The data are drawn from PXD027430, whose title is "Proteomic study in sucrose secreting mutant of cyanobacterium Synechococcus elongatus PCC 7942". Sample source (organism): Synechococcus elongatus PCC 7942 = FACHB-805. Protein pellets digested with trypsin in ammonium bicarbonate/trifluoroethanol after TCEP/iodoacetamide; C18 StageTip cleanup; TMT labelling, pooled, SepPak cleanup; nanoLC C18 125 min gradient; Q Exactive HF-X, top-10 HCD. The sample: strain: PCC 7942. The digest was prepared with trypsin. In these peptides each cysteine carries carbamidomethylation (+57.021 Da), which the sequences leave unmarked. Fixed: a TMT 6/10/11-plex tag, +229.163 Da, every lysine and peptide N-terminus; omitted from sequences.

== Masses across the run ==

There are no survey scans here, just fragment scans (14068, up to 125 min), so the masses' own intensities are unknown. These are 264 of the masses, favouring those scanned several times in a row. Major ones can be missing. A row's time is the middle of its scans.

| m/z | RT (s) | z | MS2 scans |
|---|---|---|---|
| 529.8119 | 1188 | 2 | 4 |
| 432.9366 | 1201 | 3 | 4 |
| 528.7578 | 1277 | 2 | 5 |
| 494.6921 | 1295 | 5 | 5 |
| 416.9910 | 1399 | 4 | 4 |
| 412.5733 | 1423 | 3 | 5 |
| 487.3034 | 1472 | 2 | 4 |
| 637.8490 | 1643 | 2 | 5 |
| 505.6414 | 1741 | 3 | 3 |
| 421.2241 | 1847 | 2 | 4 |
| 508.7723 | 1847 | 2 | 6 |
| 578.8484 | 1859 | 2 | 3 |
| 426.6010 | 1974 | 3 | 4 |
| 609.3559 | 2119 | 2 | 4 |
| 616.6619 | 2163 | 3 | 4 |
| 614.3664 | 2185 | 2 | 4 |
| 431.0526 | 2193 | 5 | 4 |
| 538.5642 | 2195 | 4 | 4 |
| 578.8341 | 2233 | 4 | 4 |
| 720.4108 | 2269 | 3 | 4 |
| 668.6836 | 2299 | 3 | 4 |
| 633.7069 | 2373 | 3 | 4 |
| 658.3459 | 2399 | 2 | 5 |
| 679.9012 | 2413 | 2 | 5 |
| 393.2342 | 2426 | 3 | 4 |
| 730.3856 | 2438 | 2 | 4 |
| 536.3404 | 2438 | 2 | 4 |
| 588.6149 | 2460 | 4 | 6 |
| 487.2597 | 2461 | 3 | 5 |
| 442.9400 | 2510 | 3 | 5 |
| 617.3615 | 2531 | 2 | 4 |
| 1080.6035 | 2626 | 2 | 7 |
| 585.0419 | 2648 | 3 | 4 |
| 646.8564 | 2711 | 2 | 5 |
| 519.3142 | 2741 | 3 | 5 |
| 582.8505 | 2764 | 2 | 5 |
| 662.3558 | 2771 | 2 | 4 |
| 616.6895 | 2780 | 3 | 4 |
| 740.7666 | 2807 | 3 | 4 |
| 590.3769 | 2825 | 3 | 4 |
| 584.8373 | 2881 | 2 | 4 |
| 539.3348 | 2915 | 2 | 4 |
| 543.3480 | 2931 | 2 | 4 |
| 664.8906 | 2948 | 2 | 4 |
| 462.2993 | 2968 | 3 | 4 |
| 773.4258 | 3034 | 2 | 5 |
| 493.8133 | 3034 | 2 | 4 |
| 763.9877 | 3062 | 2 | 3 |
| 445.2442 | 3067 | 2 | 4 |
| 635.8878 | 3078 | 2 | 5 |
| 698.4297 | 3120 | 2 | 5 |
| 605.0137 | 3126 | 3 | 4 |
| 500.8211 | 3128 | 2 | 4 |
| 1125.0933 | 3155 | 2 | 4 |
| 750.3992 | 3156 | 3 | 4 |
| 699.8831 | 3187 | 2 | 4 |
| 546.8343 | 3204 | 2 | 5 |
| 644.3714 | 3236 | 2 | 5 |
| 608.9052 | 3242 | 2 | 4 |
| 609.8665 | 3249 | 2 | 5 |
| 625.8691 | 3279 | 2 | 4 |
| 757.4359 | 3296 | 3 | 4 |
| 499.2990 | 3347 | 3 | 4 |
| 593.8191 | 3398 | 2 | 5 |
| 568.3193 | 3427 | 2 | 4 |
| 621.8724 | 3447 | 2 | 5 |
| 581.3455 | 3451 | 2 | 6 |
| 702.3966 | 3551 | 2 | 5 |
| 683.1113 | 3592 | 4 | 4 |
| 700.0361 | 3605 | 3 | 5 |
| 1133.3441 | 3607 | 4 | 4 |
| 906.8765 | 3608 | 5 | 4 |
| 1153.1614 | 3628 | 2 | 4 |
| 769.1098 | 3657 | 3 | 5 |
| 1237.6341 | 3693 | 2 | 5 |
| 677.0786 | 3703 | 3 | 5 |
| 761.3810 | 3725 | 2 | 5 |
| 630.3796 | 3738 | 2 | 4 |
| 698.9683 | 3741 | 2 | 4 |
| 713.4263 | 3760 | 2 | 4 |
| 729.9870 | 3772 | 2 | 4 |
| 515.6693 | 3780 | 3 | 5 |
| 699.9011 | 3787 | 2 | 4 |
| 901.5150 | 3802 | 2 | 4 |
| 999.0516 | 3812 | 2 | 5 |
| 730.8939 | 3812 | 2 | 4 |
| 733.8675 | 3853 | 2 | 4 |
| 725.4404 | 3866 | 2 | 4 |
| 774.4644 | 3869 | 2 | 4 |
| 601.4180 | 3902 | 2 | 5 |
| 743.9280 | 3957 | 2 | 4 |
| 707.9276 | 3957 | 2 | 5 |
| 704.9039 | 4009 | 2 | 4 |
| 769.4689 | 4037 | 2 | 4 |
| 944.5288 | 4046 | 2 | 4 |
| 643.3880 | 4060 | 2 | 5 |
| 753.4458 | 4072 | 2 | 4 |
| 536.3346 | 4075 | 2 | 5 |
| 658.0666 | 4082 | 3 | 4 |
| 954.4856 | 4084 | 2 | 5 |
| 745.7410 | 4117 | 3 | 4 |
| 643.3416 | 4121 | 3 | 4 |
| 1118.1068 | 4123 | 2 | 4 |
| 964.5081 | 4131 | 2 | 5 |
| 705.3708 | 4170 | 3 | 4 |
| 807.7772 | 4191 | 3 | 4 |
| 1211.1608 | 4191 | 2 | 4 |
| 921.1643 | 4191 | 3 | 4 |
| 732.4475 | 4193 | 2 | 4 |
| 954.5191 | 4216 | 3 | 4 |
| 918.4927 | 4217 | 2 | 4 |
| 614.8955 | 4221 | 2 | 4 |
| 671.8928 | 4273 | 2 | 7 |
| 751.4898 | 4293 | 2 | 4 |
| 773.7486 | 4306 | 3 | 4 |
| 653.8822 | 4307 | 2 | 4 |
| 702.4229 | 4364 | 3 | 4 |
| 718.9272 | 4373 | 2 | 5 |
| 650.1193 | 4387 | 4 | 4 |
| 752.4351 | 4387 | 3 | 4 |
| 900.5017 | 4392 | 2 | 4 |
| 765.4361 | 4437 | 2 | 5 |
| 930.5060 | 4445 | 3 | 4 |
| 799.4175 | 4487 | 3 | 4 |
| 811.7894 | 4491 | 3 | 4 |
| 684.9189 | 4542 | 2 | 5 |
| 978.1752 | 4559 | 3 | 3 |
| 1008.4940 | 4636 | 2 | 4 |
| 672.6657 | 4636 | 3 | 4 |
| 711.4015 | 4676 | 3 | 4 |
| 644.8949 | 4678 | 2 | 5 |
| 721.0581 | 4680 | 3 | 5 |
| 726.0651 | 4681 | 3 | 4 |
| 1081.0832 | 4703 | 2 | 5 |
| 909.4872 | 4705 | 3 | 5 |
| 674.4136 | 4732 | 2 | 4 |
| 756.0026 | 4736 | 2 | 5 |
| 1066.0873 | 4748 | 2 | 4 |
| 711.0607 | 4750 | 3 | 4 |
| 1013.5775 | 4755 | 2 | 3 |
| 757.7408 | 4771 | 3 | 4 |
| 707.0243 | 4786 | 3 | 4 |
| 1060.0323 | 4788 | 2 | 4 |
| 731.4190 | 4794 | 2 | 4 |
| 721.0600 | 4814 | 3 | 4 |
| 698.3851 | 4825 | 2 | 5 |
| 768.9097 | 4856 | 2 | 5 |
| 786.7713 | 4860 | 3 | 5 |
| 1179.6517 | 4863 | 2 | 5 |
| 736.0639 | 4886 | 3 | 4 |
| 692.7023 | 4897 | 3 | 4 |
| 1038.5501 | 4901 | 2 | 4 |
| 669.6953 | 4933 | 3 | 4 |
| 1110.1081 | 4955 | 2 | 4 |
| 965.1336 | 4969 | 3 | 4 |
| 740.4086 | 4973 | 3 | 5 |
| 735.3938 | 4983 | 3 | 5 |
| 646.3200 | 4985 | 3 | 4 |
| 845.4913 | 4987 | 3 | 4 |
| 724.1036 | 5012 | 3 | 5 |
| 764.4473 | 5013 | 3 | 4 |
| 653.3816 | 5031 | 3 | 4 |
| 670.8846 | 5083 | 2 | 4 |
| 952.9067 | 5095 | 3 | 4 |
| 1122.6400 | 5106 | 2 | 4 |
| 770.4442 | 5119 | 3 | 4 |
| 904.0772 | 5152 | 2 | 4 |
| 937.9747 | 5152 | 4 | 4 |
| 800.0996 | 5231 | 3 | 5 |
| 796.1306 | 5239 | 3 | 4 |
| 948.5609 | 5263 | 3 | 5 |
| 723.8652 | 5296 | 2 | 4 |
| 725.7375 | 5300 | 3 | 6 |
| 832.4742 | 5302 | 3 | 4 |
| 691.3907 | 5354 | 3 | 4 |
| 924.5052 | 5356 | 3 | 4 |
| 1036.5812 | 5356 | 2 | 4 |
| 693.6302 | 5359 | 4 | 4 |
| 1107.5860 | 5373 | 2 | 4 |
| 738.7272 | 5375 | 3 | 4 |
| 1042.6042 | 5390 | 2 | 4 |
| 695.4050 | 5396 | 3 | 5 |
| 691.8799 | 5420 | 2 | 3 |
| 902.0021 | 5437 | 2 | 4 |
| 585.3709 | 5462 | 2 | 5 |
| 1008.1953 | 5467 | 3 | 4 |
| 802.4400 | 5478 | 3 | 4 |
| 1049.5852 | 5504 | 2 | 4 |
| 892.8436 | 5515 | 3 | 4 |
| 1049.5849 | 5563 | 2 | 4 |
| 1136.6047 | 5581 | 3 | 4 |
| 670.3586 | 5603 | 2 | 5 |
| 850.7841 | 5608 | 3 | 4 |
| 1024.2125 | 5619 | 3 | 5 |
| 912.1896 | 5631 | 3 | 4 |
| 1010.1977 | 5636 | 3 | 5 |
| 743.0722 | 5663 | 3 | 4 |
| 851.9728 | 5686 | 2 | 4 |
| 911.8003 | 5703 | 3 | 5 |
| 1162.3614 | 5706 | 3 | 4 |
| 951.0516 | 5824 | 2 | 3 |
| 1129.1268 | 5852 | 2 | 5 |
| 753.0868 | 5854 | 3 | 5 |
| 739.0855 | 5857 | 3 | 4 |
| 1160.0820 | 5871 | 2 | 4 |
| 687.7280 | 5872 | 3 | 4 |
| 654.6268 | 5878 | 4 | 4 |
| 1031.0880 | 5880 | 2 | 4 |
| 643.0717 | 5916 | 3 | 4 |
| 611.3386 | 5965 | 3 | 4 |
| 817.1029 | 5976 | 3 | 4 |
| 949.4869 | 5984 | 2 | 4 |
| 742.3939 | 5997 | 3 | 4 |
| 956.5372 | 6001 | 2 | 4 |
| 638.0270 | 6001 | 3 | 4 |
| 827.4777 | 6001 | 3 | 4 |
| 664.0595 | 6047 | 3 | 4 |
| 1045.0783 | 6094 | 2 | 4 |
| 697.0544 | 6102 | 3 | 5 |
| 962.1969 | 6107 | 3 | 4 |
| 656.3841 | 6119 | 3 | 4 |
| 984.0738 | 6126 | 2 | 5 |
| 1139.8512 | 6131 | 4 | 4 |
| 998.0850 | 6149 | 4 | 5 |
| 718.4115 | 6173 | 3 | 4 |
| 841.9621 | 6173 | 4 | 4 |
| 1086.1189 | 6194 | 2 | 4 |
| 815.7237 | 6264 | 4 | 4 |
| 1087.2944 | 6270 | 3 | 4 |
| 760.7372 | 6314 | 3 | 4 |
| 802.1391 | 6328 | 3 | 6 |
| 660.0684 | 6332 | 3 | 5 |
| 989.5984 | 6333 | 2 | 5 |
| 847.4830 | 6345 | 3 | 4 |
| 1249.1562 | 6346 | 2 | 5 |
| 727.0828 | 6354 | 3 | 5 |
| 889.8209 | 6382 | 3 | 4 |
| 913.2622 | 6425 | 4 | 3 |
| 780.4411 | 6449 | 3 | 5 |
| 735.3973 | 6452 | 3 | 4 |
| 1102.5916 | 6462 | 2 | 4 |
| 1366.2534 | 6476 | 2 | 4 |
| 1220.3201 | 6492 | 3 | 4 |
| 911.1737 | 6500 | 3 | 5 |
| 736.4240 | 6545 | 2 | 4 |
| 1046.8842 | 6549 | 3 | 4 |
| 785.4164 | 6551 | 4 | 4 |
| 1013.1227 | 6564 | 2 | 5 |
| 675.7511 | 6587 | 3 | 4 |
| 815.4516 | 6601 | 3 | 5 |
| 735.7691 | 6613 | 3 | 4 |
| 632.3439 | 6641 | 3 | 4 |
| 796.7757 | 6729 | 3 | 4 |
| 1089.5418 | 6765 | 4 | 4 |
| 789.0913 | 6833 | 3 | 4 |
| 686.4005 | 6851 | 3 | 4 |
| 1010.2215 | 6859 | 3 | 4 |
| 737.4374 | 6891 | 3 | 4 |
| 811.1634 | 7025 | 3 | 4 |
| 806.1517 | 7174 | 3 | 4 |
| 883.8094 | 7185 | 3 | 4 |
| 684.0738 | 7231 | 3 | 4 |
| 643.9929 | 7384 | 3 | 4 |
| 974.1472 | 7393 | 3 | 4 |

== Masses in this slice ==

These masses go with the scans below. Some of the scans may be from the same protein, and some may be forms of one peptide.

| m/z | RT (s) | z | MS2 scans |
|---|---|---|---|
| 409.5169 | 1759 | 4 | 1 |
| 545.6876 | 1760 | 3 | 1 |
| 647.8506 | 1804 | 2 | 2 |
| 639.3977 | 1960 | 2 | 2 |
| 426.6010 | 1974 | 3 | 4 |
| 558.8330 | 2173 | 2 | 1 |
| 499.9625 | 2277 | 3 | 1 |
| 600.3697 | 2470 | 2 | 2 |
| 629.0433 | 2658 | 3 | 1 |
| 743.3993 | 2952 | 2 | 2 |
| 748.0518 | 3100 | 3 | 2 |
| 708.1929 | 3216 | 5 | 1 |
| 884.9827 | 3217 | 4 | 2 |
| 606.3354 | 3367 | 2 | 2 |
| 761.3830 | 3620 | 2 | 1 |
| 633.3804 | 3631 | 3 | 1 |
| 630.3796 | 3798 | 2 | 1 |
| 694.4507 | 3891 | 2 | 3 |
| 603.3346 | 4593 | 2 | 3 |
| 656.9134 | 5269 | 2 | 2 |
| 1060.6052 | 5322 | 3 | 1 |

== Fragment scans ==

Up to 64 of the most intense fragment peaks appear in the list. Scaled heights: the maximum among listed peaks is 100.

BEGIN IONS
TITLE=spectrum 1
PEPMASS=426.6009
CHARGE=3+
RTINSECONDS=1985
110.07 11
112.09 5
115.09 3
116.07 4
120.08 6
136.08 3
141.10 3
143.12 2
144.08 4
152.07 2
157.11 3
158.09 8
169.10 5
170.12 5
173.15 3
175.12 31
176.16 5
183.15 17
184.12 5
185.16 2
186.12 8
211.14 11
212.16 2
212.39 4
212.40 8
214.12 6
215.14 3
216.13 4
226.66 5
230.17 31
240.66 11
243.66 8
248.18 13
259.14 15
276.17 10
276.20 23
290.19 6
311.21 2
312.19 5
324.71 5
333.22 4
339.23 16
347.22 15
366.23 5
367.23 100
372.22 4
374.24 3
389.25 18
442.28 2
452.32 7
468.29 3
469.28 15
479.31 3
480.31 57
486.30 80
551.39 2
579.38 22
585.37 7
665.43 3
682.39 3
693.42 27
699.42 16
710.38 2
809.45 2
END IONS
Labelled peaks: b1+ (367.23), y4+ (486.30), b2+ (480.31), tag ion (230.17), y1+ (175.12), b4+ (693.42), b3+ (579.38), y3+ (389.25), int(PL-CO) (183.15), y6+ (699.42), a1+ (339.23), y2-NH3+ (259.14), b4++ (347.22), y4-NH3+ (469.28), int(PL) (211.14), Imm-H (110.07), b2++ (240.66), y2+ (276.17), y4++ (243.66), y1-NH3+ (158.09), y3-H2O++ (186.12), a2+ (452.32), y5+ (585.37), int(VN) (214.12), b3++ (290.19), int(PLT) (312.19), b1++ (184.12), Imm-R-NH3 (112.09), y3-NH3+ (372.22), y4-H2O+ (468.29), y6-NH3+ (682.39), a4+ (665.43), y1-H2O+ (157.11), int(LT) (215.14), a3+ (551.39)
Sequences that fit:
  HLVNVPLTR - 0.99

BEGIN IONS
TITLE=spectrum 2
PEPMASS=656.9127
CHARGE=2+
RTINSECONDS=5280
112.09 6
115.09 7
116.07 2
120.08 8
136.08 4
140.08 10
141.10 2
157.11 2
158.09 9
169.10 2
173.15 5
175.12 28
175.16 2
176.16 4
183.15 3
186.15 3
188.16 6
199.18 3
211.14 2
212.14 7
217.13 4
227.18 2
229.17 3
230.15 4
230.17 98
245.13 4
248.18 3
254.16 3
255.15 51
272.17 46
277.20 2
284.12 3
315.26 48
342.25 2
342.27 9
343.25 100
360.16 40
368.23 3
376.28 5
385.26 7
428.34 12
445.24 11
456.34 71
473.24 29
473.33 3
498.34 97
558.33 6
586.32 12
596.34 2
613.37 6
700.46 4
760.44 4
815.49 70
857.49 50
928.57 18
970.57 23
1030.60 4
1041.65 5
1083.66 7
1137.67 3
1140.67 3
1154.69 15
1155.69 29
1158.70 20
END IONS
Labelled peaks: b1+ (343.25), tag ion (230.17), y4+ (498.34), b2+ (456.34), b5+ (815.49), y2-NH3+ (255.15), y7+ (857.49), a1+ (315.26), y2+ (272.17), int(PFD) (360.16), int(IPFD) (473.24), y1+ (175.12), y8+ (970.57), b6+ (928.57), a2+ (428.34), int(PFDII) (586.32), y1-NH3+ (158.09), Imm-F (120.08), y3+ (385.26), Imm-R-NH3 (112.09), y5+ (613.37), b7+ (1041.65), int(PF-CO) (217.13), int(PF) (245.13), b4+ (700.46), y6+ (760.44), y3-NH3+ (368.23), y2-H2O+ (254.16), int(IP-CO) (183.15), int(II-CO) (199.18), int(IP) (211.14), int(II) (227.18), y1-H2O+ (157.11), y5-NH3+ (596.34)
Sequences that fit:
  IIPFDIIPR - 0.99

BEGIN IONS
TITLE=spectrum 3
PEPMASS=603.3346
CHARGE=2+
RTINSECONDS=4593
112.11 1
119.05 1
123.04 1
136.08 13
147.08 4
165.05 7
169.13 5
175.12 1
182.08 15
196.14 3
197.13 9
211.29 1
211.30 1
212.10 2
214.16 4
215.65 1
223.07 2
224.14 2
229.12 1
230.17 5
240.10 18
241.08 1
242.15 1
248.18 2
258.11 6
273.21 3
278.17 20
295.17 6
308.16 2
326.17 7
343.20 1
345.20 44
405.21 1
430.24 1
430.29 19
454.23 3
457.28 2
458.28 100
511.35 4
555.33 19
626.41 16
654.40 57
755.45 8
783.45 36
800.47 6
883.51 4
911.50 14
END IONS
Labelled peaks: b2+ (458.28), b4+ (654.40), b1+ (345.20), b5+ (783.45), a2+ (430.29), b3+ (555.33), int(EQ-H2O) (240.10), a4+ (626.41), y1+ (182.08), b6+ (911.50), Imm-Y (136.08), int(PV) (197.13), a5+ (755.45), int(PVE) (326.17), y2+ (295.17), int(EQ) (258.11), tag ion (230.17), int(PV-CO) (169.13), int(QL-CO) (214.16), a6+ (883.51), int(PVEQ) (454.23), int(PVE-H2O) (308.16), y3-H2O+ (405.21), int(QL) (242.15), int(VE) (229.12)
Sequences that fit:
  DIPVEQLY - 0.99

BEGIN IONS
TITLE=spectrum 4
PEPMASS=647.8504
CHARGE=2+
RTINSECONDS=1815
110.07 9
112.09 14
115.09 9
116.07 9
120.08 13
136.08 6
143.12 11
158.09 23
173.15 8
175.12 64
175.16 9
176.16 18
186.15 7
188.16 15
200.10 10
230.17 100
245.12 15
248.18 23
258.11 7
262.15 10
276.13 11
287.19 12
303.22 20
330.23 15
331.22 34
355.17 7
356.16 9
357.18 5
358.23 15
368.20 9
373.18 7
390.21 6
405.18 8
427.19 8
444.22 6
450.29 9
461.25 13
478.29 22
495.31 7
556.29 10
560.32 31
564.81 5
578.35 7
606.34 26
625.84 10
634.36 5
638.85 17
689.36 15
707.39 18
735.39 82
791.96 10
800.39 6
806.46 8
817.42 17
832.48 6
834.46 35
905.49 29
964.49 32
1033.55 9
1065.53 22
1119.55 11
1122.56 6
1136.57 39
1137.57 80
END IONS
Labelled peaks: tag ion (230.17), b4+ (735.39), y1+ (175.12), b5+ (834.46), b1+ (331.22), y8+ (964.49), y5+ (560.32), b6+ (905.49), b3+ (606.34), y1-NH3+ (158.09), b2+ (478.29), a1+ (303.22), a4+ (707.39), y7+ (817.42), precursor-H2O++ (638.85), y2-NH3+ (245.12), y6+ (689.36), Imm-R-NH3 (112.09), Imm-F (120.08), y4+ (461.25), int(FQ) (276.13), int(AQ) (200.10), y2+ (262.15), b7+ (1033.55), a2+ (450.29), int(FQE) (405.18), a5+ (806.46), a3+ (578.35), y3-NH3+ (373.18), int(QE) (258.11), y4-NH3+ (444.22), y7-NH3+ (800.39), y3+ (390.21), int(QEV) (357.18)
Sequences that fit:
  TFQEVAQSR - 0.99

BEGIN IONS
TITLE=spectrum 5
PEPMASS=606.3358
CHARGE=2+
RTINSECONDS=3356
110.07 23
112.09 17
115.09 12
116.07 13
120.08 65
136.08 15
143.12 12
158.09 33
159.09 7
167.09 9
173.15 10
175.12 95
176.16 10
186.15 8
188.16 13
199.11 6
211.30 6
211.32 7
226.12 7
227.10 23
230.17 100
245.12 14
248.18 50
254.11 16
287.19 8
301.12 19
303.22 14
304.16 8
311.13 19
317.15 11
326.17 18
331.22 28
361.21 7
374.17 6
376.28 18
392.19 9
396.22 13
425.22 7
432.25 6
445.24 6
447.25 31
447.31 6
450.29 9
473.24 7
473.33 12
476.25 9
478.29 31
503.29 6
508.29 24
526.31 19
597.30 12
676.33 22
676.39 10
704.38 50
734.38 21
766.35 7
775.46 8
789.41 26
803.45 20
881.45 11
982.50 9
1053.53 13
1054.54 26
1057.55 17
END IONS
Labelled peaks: tag ion (230.17), y1+ (175.12), Imm-F (120.08), b4+ (704.38), y1-NH3+ (158.09), b2+ (478.29), b1+ (331.22), y4+ (508.29), y6+ (734.38), b5+ (803.45), int(PEV) (326.17), Imm-R-NH3 (112.09), a1+ (303.22), y2-NH3+ (245.12), y7+ (881.45), a4+ (676.39), a2+ (450.29), y3-NH3+ (392.19), a5+ (775.46), int(FPEV) (473.24), int(FPE) (374.17)
Sequences that fit:
  TFPEVFSR - 0.99

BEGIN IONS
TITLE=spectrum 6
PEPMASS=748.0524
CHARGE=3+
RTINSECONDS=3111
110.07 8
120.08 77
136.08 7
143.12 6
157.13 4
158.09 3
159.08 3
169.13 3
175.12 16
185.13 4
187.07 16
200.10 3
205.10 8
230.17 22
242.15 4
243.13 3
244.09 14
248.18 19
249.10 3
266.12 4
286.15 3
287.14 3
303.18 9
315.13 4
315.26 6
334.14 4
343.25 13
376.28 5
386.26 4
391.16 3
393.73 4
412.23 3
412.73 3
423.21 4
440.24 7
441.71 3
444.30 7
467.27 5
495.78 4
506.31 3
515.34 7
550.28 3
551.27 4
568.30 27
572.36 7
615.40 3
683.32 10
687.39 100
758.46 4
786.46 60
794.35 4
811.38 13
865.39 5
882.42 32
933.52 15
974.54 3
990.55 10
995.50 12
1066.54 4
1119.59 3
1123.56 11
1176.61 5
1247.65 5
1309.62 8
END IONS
Labelled peaks: b5+ (687.39), Imm-F (120.08), b6+ (786.46), y7+ (882.42), y4+ (568.30), tag ion (230.17), int(GE) (187.07), y1+ (175.12), b7+ (933.52), int(QD) (244.09), y6+ (811.38), b1+ (343.25), y8+ (995.50), y10+ (1123.56), b8+ (990.55), y5+ (683.32), y2+ (303.18), int(FG) (205.10), Imm-H (110.07), y12+ (1309.62), y3+ (440.24), b2+ (444.30), b3+ (515.34), b4+ (572.36), a1+ (315.26), b10+ (1176.61), b11+ (1247.65), y7-NH3+ (865.39), int(FGE) (334.14), int(AQD) (315.13), int(QH) (266.12), int(GAI) (242.15), y9+ (1066.54), int(AI-CO) (157.13), y4-NH3+ (551.27), y3-NH3+ (423.21), y6-NH3+ (794.35), int(AI) (185.13), a6+ (758.46), b9+ (1119.59), y2-NH3+ (286.15), y7++ (441.71), int(AQ) (200.10), int(GE-CO) (159.08), y1-NH3+ (158.09), int(FGEG) (391.16), y4-H2O+ (550.28)
Sequences that fit:
  ITAGDVFGEGAIAQDQHQR - 0.99

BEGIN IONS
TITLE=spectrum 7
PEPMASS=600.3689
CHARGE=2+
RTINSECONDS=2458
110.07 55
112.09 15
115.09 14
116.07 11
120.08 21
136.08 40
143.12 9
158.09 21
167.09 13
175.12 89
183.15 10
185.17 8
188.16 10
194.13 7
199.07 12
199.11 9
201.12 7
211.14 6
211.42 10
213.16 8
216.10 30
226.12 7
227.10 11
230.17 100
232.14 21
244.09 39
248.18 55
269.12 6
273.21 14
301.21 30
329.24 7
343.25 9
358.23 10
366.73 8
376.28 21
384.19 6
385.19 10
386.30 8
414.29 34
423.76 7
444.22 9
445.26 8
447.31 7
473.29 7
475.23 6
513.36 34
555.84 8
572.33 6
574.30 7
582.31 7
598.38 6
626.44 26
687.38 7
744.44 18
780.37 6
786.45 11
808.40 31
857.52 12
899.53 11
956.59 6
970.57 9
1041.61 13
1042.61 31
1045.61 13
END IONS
Labelled peaks: tag ion (230.17), y1+ (175.12), b2+ (414.29), b3+ (513.36), b1+ (301.21), b4+ (626.44), y1-NH3+ (158.09), Imm-R-NH3 (112.09), a1+ (273.21), y7+ (786.45), y8+ (899.53), a2+ (386.30), y6+ (687.38), y5+ (574.30), y4+ (475.23)
Sequences that fit:
  AIVIVGNER - 0.99

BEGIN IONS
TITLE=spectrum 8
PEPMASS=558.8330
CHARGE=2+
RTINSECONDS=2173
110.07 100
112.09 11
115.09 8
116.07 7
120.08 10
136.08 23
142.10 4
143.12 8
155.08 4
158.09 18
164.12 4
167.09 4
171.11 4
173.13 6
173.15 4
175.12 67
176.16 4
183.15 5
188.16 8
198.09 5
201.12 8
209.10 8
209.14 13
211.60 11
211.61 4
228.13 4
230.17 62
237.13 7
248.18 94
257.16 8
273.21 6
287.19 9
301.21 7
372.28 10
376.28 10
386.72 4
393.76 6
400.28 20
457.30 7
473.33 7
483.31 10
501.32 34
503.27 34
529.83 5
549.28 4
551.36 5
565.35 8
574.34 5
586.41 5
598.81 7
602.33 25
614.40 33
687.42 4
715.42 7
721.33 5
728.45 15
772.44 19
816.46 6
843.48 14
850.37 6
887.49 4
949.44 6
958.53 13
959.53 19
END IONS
Labelled peaks: y1+ (175.12), tag ion (230.17), b3+ (503.27), y6+ (614.40), b4+ (602.33), b6+ (772.44), y1-NH3+ (158.09), b7+ (843.48), Imm-R-NH3 (112.09), y2-NH3+ (257.16), b1+ (301.21), b5+ (715.42), a1+ (273.21), y8+ (816.46), a4+ (574.34), int(GAV) (228.13), a5+ (687.42)
Sequences that fit:
  ASDVIGAVR - 0.99

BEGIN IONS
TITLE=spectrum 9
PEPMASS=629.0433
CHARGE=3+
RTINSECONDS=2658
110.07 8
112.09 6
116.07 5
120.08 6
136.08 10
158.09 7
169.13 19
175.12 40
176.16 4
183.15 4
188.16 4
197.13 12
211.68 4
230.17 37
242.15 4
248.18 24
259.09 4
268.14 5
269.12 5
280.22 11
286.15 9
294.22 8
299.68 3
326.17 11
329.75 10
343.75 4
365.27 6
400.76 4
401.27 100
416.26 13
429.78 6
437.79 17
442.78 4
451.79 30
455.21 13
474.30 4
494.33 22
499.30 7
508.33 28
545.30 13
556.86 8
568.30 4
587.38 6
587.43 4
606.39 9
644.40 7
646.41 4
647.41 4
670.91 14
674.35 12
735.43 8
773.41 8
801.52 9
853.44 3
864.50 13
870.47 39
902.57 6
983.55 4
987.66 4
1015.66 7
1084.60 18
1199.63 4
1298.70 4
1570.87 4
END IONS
Labelled peaks: b3++ (401.27), y1+ (175.12), y7+ (870.47), tag ion (230.17), b4++ (451.79), b5++ (508.33), int(PV-CO) (169.13), y9+ (1084.60), b8++ (670.91), y4+ (545.30), int(PVEE) (455.21), y3+ (416.26), int(PV) (197.13), y5+ (674.35), int(PVE) (326.17), b7++ (606.39), b3+ (801.52), y2-NH3+ (286.15), b1++ (294.22), y6+ (773.41), b9++ (735.43), b6++ (556.86), b5+ (1015.66), y1-NH3+ (158.09), Imm-R-NH3 (112.09), b4+ (902.57), b4-H2O++ (442.78), int(EE) (259.09), b1+ (587.43), y11+ (1298.70), b2++ (343.75), a5+ (987.66), int(PVEEI) (568.30), y8+ (983.55), y10+ (1199.63), int(IQ) (242.15), y7-NH3+ (853.44)
Sequences that fit:
  KVDTLPVEEIQR - 0.99

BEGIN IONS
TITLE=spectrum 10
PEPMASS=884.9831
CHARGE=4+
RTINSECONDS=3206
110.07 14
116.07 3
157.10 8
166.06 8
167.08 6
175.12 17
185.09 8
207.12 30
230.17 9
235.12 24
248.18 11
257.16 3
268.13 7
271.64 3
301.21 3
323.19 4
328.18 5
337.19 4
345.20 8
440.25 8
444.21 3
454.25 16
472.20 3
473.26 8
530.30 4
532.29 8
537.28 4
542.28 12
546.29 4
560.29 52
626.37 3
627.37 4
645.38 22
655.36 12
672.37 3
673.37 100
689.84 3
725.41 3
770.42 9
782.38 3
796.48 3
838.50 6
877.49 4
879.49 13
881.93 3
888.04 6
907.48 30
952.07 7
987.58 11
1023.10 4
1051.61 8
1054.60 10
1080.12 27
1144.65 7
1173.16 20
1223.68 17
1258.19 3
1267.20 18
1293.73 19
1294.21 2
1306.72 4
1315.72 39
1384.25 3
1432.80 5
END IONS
Labelled peaks: b4+ (673.37), b3+ (560.29), y29++ (1315.72), int(PH-CO) (207.12), b6+ (907.48), y24++ (1080.12), int(PH) (235.12), a4+ (645.38), y26++ (1173.16), y15+ (1293.73), y28++ (1267.20), y1+ (175.12), y27++ (1223.68), b6++ (454.25), Imm-H (110.07), a6+ (879.49), b3-H2O+ (542.28), b4-H2O+ (655.36), y21++ (987.58), y12+ (1054.60), tag ion (230.17), b5+ (770.42), b1+ (345.20), b2+ (473.26), y23++ (1051.61), int(GV) (157.10), int(PS) (185.09), a3+ (532.29), y25++ (1144.65), y20++ (952.07), int(PS-H2O) (167.08), y18++ (838.50), y19++ (888.04), y29-H2O++ (1306.72), y22++ (1023.10), b8-H2O++ (537.28), y29+++ (877.49), y6+ (530.30), b8++ (546.29), int(PAAP) (337.19), b14++ (782.38), b16++ (881.93), int(PSTGE) (472.20), y2-NH3+ (257.16), y16++ (725.41), y28-H2O++ (1258.19), y30++ (1384.25), b11++ (689.84)
Sequences that fit:
  DQSIPHPSTGEGGAAQVLIRPAAPGTGVIAGGAVR - 0.99

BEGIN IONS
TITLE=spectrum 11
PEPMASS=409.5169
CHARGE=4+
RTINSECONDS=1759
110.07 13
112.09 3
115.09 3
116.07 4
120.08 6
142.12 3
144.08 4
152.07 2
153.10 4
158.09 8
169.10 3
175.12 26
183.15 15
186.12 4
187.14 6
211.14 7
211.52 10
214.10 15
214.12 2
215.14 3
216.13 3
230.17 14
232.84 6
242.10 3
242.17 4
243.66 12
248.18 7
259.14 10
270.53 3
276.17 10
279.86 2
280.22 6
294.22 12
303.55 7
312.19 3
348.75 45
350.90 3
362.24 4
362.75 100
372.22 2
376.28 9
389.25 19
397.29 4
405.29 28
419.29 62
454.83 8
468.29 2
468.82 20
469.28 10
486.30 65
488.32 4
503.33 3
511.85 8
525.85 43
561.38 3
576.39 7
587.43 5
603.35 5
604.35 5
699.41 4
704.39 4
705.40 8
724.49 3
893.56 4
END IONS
Against scan 1, the neutral mass is about 357.26 Da heavier. Recurring here: scan 1's y1+, y2+, y3+, y4+, y4++ and y6+. Moved by the same mass, divided by the ion's charge: scan 1's b1+ to 724.49 (b2+ here), b1++ to 362.75 (b2++ here), b2++ to 419.29 (b3++ here), b3++ to 468.82 (b4++ here), b4++ to 525.85 (b5++ here).
Labelled peaks: b2++ (362.75), y4+ (486.30), b3++ (419.29), b5++ (525.85), y1+ (175.12), b4++ (468.82), y3+ (389.25), int(PL-CO) (183.15), tag ion (230.17), Imm-H (110.07), b1++ (294.22), y4++ (243.66), y2-NH3+ (259.14), y2+ (276.17), y4-NH3+ (469.28), y1-NH3+ (158.09), int(PL) (211.14), int(LT-CO) (187.14), b1+ (587.43), b2+++ (242.17), y6+ (699.41), y8-H2O+ (893.56), y3-H2O++ (186.12), b2+ (724.49), int(LT) (215.14), Imm-R-NH3 (112.09), b5+++ (350.90), int(PLT) (312.19), y4-H2O+ (468.29), y3-NH3+ (372.22), b3+++ (279.86), int(VN) (214.12)
Sequences that fit:
  KHLVNVPLTR - 0.99

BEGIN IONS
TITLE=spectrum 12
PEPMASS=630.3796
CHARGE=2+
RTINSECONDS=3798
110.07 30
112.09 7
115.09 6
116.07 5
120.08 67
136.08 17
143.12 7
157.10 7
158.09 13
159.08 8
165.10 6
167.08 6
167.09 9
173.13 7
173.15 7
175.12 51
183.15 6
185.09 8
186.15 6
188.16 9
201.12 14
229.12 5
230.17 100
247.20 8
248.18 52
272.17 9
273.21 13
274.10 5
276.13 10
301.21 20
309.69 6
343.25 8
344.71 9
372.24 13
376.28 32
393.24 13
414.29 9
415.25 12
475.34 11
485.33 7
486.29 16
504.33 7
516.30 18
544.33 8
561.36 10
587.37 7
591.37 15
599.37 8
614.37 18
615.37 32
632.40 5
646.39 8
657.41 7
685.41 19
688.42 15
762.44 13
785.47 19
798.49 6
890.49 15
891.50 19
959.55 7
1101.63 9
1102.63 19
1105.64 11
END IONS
Labelled peaks: tag ion (230.17), y1+ (175.12), b1+ (301.21), b5+ (685.41), b4+ (614.37), y1-NH3+ (158.09), a1+ (273.21), b2+ (372.24), y6+ (646.39), y9+ (959.55), b3+ (485.33), Imm-R-NH3 (112.09), a5+ (657.41), b6+ (798.49)
Sequences that fit:
  AALEALSSLR - 0.99
Likely interfering peptide: GQTVFQLVPPSQK (3+, m/z 629.71): y1+ (376.28), b2+ (415.25), y2+ (504.33), b3+ (516.30), y3+ (591.37), b4+ (615.37), y4+ (688.42), b5+ (762.44), y5+ (785.47), b6+ (890.49)

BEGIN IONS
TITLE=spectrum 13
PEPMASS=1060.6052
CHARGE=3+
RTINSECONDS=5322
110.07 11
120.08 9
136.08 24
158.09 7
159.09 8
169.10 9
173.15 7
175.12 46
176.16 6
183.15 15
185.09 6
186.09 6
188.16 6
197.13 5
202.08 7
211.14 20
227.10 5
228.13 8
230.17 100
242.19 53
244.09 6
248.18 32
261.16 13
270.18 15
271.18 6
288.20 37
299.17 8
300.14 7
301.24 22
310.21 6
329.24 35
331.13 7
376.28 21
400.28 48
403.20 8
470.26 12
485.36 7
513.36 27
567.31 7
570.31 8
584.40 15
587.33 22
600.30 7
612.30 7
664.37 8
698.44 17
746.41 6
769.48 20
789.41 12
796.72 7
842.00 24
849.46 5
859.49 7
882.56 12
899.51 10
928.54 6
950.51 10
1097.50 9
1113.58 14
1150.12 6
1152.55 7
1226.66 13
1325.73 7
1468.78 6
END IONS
Labelled peaks: tag ion (230.17), b2+ (400.28), y1+ (175.12), y2+ (288.20), b1+ (329.24), b3+ (513.36), y12++ (842.00), Imm-Y (136.08), y5+ (587.33), a1+ (301.24), b6+ (769.48), b5+ (698.44), b4+ (584.40), y9+ (1113.58), y10+ (1226.66), b7+ (882.56), y8+ (950.51), y13++ (899.51), int(PA) (169.10), y5-NH3+ (570.31), int(GVA) (228.13), int(IAN) (299.17), y1-NH3+ (158.09), a3+ (485.36), int(PAM) (300.14), y11+ (1325.73), int(AN) (186.09), y2-NH3+ (271.18), y7+ (849.46), int(VP) (197.13)
Sequences that fit:
  VAIANALGTGVADDKVIYTYVPAMIR - 0.99

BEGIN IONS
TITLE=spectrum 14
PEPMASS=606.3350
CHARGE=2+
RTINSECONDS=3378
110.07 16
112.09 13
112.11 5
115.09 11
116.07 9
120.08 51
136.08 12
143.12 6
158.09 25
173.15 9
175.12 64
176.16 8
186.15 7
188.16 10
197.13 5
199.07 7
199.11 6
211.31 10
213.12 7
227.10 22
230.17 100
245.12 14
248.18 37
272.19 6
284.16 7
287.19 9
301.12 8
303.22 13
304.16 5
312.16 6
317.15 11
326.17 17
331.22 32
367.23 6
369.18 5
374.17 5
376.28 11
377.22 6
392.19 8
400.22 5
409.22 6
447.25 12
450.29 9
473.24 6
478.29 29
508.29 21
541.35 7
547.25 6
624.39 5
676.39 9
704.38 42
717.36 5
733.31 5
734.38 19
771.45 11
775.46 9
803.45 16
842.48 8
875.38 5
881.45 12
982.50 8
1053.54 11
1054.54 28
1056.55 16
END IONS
The same precursor as scan 5 and at about the same time. Shared peaks include that scan's b1+, b2+, b4+, b5+, y1+, y4+, y6+ and y7+.
Labelled peaks: tag ion (230.17), y1+ (175.12), Imm-F (120.08), b4+ (704.38), b1+ (331.22), b2+ (478.29), y1-NH3+ (158.09), y4+ (508.29), y6+ (734.38), int(PEV) (326.17), b5+ (803.45), y2-NH3+ (245.12), a1+ (303.22), Imm-R-NH3 (112.09), y7+ (881.45), a4+ (676.39), a2+ (450.29), a5+ (775.46), y3-NH3+ (392.19), int(FPEV) (473.24), y3+ (409.22), y6-NH3+ (717.36), int(FPE) (374.17)
Sequences that fit:
  TFPEVFSR - 0.99

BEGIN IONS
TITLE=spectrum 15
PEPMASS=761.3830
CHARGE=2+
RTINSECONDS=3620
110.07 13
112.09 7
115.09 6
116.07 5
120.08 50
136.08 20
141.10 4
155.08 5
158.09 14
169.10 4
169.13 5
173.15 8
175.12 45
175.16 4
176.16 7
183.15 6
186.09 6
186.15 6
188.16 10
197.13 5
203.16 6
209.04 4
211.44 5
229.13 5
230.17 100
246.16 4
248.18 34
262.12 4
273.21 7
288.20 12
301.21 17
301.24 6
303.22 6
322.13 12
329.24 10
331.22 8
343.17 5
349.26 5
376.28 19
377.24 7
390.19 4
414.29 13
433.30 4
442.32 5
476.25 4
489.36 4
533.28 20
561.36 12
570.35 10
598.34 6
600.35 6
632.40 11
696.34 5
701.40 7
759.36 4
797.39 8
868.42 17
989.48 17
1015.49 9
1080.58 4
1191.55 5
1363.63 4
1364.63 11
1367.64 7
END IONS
Labelled peaks: tag ion (230.17), Imm-F (120.08), y1+ (175.12), Imm-Y (136.08), b3+ (533.28), b6+ (868.42), y8+ (989.48), y1-NH3+ (158.09), b7+ (1015.49), b1+ (331.22), b5+ (797.39), Imm-R-NH3 (112.09), a1+ (303.22), y10+ (1191.55), y3-NH3+ (343.17), b4+ (696.34), y2-NH3+ (229.13), y2+ (246.16)
Sequences that fit:
  TSDYTAFFNAR - 0.99

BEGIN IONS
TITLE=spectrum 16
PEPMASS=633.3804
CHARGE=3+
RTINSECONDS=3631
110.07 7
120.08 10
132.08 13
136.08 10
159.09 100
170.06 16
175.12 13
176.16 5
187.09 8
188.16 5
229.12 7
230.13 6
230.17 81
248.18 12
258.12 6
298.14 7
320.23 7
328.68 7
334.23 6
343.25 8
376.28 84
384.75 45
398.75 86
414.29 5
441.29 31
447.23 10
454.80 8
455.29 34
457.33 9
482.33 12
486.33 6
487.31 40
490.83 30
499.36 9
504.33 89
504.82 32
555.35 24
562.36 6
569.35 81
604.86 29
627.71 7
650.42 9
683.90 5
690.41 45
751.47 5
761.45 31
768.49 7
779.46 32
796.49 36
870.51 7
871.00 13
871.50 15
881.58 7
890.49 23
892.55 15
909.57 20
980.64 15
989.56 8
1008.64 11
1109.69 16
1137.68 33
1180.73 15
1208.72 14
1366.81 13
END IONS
Labelled peaks: Imm-W (159.09), y2+ (504.33), b5++ (398.75), y1+ (376.28), tag ion (230.17), b8++ (569.35), y3+ (690.41), y2-NH3+ (487.31), b5+ (796.49), b6++ (455.29), b8+ (1137.68), b5-NH3+ (779.46), b7++ (504.82), y4+ (761.45), b9++ (604.86), y5+ (890.49), b6+ (909.57), a8+ (1109.69), b6-NH3+ (892.55), a7+ (980.64), a9+ (1180.73), b9+ (1208.72), b2-NH3+ (482.33), b7+ (1008.64), b2+ (499.36), b4-NH3+ (650.42), b1+ (343.25), y6+ (989.56), precursor-NH3+++ (627.71), a6+ (881.58), int(VE) (229.12), a5+ (768.49), int(PAE) (298.14), int(AW-CO) (230.13), int(AW) (258.12), y2-H2O+ (486.33), b4++ (334.23)
Sequences that fit:
  IRPAEIVEAWQK - 0.99

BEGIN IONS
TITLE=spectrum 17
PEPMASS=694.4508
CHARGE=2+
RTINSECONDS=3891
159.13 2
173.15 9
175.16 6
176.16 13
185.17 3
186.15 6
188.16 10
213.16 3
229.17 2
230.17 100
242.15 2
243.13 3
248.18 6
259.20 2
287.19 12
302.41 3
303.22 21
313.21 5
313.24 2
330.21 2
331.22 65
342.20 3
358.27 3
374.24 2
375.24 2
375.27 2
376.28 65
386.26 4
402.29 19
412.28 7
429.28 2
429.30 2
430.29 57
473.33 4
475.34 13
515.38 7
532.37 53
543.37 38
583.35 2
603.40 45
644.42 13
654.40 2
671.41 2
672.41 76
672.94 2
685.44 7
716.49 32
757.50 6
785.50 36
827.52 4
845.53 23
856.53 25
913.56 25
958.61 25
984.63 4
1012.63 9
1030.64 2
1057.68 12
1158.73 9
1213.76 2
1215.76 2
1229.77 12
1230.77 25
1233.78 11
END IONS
Labelled peaks: tag ion (230.17), b4+ (672.41), b1+ (331.22), y1+ (376.28), b2+ (430.29), y3+ (532.37), y4+ (603.40), b3+ (543.37), b5+ (785.50), y5+ (716.49), b7+ (913.56), y7+ (958.61), b6+ (856.53), y6+ (845.53), a1+ (303.22), a2+ (402.29), a4+ (644.42), y2+ (475.34), y8+ (1057.68), b8+ (1012.63), precursor-H2O++ (685.44), b2-H2O+ (412.28), a3+ (515.38), a5+ (757.50), y6-H2O+ (827.52), a8+ (984.63), int(LE) (243.13), int(VL) (213.16), int(VLE) (342.20), int(VL-CO) (185.17), y1-H2O+ (358.27), b4-H2O+ (654.40), int(LAG) (242.15)
Sequences that fit:
  TVLELAGVK - 0.99

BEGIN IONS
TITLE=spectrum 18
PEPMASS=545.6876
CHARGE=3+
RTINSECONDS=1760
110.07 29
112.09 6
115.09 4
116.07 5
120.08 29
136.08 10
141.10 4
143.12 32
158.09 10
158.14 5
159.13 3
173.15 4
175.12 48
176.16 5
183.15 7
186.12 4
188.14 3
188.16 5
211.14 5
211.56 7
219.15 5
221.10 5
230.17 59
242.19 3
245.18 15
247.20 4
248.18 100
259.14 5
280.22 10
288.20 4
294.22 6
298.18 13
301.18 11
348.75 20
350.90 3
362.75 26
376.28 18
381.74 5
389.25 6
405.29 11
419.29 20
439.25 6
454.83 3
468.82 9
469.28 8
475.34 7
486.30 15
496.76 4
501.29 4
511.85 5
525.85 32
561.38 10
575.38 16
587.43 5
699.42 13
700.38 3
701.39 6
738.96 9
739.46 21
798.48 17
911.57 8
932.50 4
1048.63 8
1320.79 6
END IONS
Same neutral mass as scan 11, at another charge and at about the same time. Shared peaks include that scan's b2++, b3++, b4++, b5++, y1+, y3+, y4+ and y6+.
Labelled peaks: tag ion (230.17), y1+ (175.12), b5++ (525.85), Imm-H (110.07), b2++ (362.75), b3++ (419.29), y7+ (798.48), b6++ (575.38), y4+ (486.30), y6+ (699.42), y1-NH3+ (158.09), b4++ (468.82), y4-NH3+ (469.28), y8+ (911.57), y9+ (1048.63), y3+ (389.25), b1++ (294.22), Imm-R-NH3 (112.09), y2-NH3+ (259.14), b1+ (587.43), y3-H2O++ (186.12)
Sequences that fit:
  KHLVNVPLTR - 0.99

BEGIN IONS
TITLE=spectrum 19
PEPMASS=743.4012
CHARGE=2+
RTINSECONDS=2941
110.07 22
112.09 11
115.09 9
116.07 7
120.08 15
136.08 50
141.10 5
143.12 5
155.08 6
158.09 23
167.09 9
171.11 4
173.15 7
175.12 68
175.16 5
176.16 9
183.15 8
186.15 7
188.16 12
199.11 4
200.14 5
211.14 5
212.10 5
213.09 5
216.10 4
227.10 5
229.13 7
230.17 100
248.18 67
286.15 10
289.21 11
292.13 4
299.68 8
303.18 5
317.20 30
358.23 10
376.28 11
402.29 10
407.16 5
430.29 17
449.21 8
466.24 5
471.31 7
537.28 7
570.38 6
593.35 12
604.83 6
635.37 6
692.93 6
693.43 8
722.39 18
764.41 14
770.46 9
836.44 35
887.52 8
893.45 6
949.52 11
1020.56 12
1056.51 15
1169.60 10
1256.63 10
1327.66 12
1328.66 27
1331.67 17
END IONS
Labelled peaks: tag ion (230.17), y1+ (175.12), Imm-Y (136.08), b5+ (836.44), b1+ (317.20), y1-NH3+ (158.09), b4+ (722.39), b2+ (430.29), y9+ (1056.51), y7+ (764.41), b7+ (1020.56), b3+ (593.35), a1+ (289.21), b6+ (949.52), Imm-R-NH3 (112.09), y3-NH3+ (286.15), y10+ (1169.60), a2+ (402.29), y4-NH3+ (449.21), y5+ (537.28), y2-NH3+ (229.13), y8+ (893.45), y4+ (466.24), int(YEN) (407.16), y3+ (303.18), int(AYG) (292.13)
Sequences that fit:
  SIYENIAYGAR - 0.99

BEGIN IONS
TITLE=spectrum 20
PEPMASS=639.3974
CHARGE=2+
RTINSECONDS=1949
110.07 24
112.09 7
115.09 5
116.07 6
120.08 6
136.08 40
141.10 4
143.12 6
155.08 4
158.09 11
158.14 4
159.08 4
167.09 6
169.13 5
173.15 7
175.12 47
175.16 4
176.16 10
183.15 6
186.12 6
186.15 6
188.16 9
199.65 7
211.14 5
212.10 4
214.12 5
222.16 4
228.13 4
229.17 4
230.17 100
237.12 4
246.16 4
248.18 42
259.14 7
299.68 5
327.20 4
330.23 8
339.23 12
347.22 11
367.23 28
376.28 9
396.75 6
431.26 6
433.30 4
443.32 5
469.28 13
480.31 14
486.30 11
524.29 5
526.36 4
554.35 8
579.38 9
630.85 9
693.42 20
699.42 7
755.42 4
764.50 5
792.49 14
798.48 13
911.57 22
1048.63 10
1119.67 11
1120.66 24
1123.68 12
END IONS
The same neutral mass as scan 1, in a different charge state. Shared peaks include scan 1's b1+, b2+, b3+, b4+, b4++, y1+, y4+ and y6+.
Labelled peaks: tag ion (230.17), y1+ (175.12), b1+ (367.23), Imm-H (110.07), y8+ (911.57), b4+ (693.42), b2+ (480.31), b5+ (792.49), y7+ (798.48), y4-NH3+ (469.28), a1+ (339.23), y1-NH3+ (158.09), y4+ (486.30), b4++ (347.22), b3+ (579.38), y2-NH3+ (259.14), y6+ (699.42), Imm-R-NH3 (112.09), b5++ (396.75), a5+ (764.50), int(LVN) (327.20)
Sequences that fit:
  HLVNVPLTR - 0.99

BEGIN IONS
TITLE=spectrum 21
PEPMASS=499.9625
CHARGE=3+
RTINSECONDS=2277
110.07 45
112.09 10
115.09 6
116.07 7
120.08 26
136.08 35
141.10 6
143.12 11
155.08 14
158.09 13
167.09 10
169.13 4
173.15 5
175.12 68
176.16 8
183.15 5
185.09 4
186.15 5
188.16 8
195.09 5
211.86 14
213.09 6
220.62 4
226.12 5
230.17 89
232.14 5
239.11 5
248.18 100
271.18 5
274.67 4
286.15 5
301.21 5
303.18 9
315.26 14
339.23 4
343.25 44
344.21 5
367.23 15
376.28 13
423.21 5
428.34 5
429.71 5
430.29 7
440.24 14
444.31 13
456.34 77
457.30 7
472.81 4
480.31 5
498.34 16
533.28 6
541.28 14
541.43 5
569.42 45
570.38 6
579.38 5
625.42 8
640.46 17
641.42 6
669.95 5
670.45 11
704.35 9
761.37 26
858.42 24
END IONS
Labelled peaks: tag ion (230.17), b2+ (456.34), y1+ (175.12), Imm-H (110.07), b3+ (569.42), b1+ (343.25), Imm-Y (136.08), y6+ (761.37), y7+ (858.42), b4+ (640.46), y3+ (440.24), y4+ (541.28), int(PG) (155.08), a1+ (315.26), y1-NH3+ (158.09), Imm-R-NH3 (112.09), y5+ (704.35), y2+ (303.18), a3+ (541.43), y7++ (429.71), int(TH) (239.11), y3-NH3+ (423.21), y2-NH3+ (286.15), a2+ (428.34), int(APG) (226.12), y3++ (220.62)
Sequences that fit:
  ILIAPGYTHQR - 0.99

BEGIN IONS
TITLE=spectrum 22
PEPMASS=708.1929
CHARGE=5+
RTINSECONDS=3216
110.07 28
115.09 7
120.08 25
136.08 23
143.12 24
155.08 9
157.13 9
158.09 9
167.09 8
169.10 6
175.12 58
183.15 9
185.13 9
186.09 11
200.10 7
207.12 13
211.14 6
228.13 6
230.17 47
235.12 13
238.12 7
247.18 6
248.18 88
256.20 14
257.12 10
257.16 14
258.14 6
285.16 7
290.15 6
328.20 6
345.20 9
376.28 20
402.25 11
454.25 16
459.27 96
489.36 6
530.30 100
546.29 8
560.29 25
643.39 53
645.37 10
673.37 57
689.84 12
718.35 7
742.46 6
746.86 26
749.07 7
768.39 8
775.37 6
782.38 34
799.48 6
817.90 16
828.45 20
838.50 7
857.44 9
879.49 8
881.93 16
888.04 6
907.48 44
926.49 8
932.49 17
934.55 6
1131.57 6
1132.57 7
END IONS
The same neutral mass as scan 10, at another charge and at about the same time. The peaks in common include scan 10's b8++, b11++, b14++, b16++, y1+, y6+, y18++ and y19++.
Labelled peaks: y6+ (530.30), y5+ (459.27), y1+ (175.12), b4+ (673.37), y7+ (643.39), tag ion (230.17), b6+ (907.48), b14++ (782.38), Imm-H (110.07), b13++ (746.86), b3+ (560.29), b23+++ (828.45), b27+++ (932.49), b15++ (817.90), b6++ (454.25), b16++ (881.93), y2-NH3+ (257.16), int(PH-CO) (207.12), int(PH) (235.12), b11++ (689.84), int(GGA) (186.09), y4+ (402.25), int(GGAA) (257.12), a4+ (645.37), int(IP-CO) (183.15), int(PG) (155.08), int(IA-CO) (157.13), y1-NH3+ (158.09), b1+ (345.20), int(IA) (185.13), a6+ (879.49), b8++ (546.29), b12++ (718.35), y18++ (838.50), int(GGAV) (285.16), int(AQ) (200.10), y9+ (799.48), int(TGV) (258.14), int(IP) (211.14), int(PA) (169.10), y3-NH3+ (328.20), y8+ (742.46), int(QV) (228.13), y19++ (888.04)
Sequences that fit:
  DQSIPHPSTGEGGAAQVLIRPAAPGTGVIAGGAVR - 0.90

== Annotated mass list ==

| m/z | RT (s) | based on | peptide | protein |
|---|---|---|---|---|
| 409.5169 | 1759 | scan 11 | KHLVNVPLTR | rpsE |
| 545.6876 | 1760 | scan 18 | KHLVNVPLTR | rpsE |
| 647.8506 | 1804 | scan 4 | TFQEVAQSR | rpsE |
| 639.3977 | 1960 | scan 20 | HLVNVPLTR | rpsE |
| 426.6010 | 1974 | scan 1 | HLVNVPLTR | rpsE |
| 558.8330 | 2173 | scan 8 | ASDVIGAVR | rpsE |
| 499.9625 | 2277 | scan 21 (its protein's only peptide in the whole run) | ILIAPGYTHQR | Phage tail sheath protein (Q31Q90) (rests on one peptide) |
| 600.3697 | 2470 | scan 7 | AIVIVGNER | rpsE |
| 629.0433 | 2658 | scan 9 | KVDTLPVEEIQR | Circularly permuted ATP-grasp type 2 domain-containing protein (Q31PF7) |
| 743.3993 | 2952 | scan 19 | SIYENIAYGAR | pstB |
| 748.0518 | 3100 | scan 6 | ITAGDVFGEGAIAQDQHQR | Cyclic nucleotide-binding domain (cNMP-BD) protein (Q54777) |
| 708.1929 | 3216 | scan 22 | DQSIPHPSTGEGGAAQVLIRPAAPGTGVIAGGAVR | rpsE |
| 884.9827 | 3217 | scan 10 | DQSIPHPSTGEGGAAQVLIRPAAPGTGVIAGGAVR | rpsE |
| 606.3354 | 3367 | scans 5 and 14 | TFPEVFSR | Circularly permuted ATP-grasp type 2 domain-containing protein (Q31PF7) |
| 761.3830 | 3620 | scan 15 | TSDYTAFFNAR | pstB |
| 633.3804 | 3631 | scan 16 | IRPAEIVEAWQK | Cyclic nucleotide-binding domain (cNMP-BD) protein (Q54777) |
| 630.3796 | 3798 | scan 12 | AALEALSSLR | rpsE |
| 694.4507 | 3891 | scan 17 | TVLELAGVK | rpsE |
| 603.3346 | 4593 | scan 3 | DIPVEQLY | rpsE |
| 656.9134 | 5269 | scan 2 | IIPFDIIPR | Circularly permuted ATP-grasp type 2 domain-containing protein (Q31PF7) |
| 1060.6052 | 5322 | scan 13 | VAIANALGTGVADDKVIYTYVPAMIR | Circularly permuted ATP-grasp type 2 domain-containing protein (Q31PF7) |

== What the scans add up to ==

- Scans 1, 3, 4, 7, 8, 10, 11, 12, 17, 18, 20 and 22: 9 peptides of Small ribosomal subunit protein uS5 (rpsE, Q31L23). These scans cover residues 49-57, 67-75, 83-136 and 154-180 of its 180 residues.
- Scans 2, 5, 9, 13 and 14: 4 peptides of Circularly permuted ATP-grasp type 2 domain-containing protein (Synpcc7942_1032, Q31PF7). These scans cover residues 32-43, 71-79, 186-193 and 310-335 of its 488 residues.
- Scans 6 and 16: 2 peptides of Cyclic nucleotide-binding domain (cNMP-BD) protein (Synpcc7942_1957, Q54777). These scans cover residues 20-31 and 74-92 of its 145 residues.
- Scans 15 and 19: 2 peptides of Phosphate import ATP-binding protein PstB (pstB, Q31KE8). These scans cover residues 106-116 and 216-226 of its 264 residues.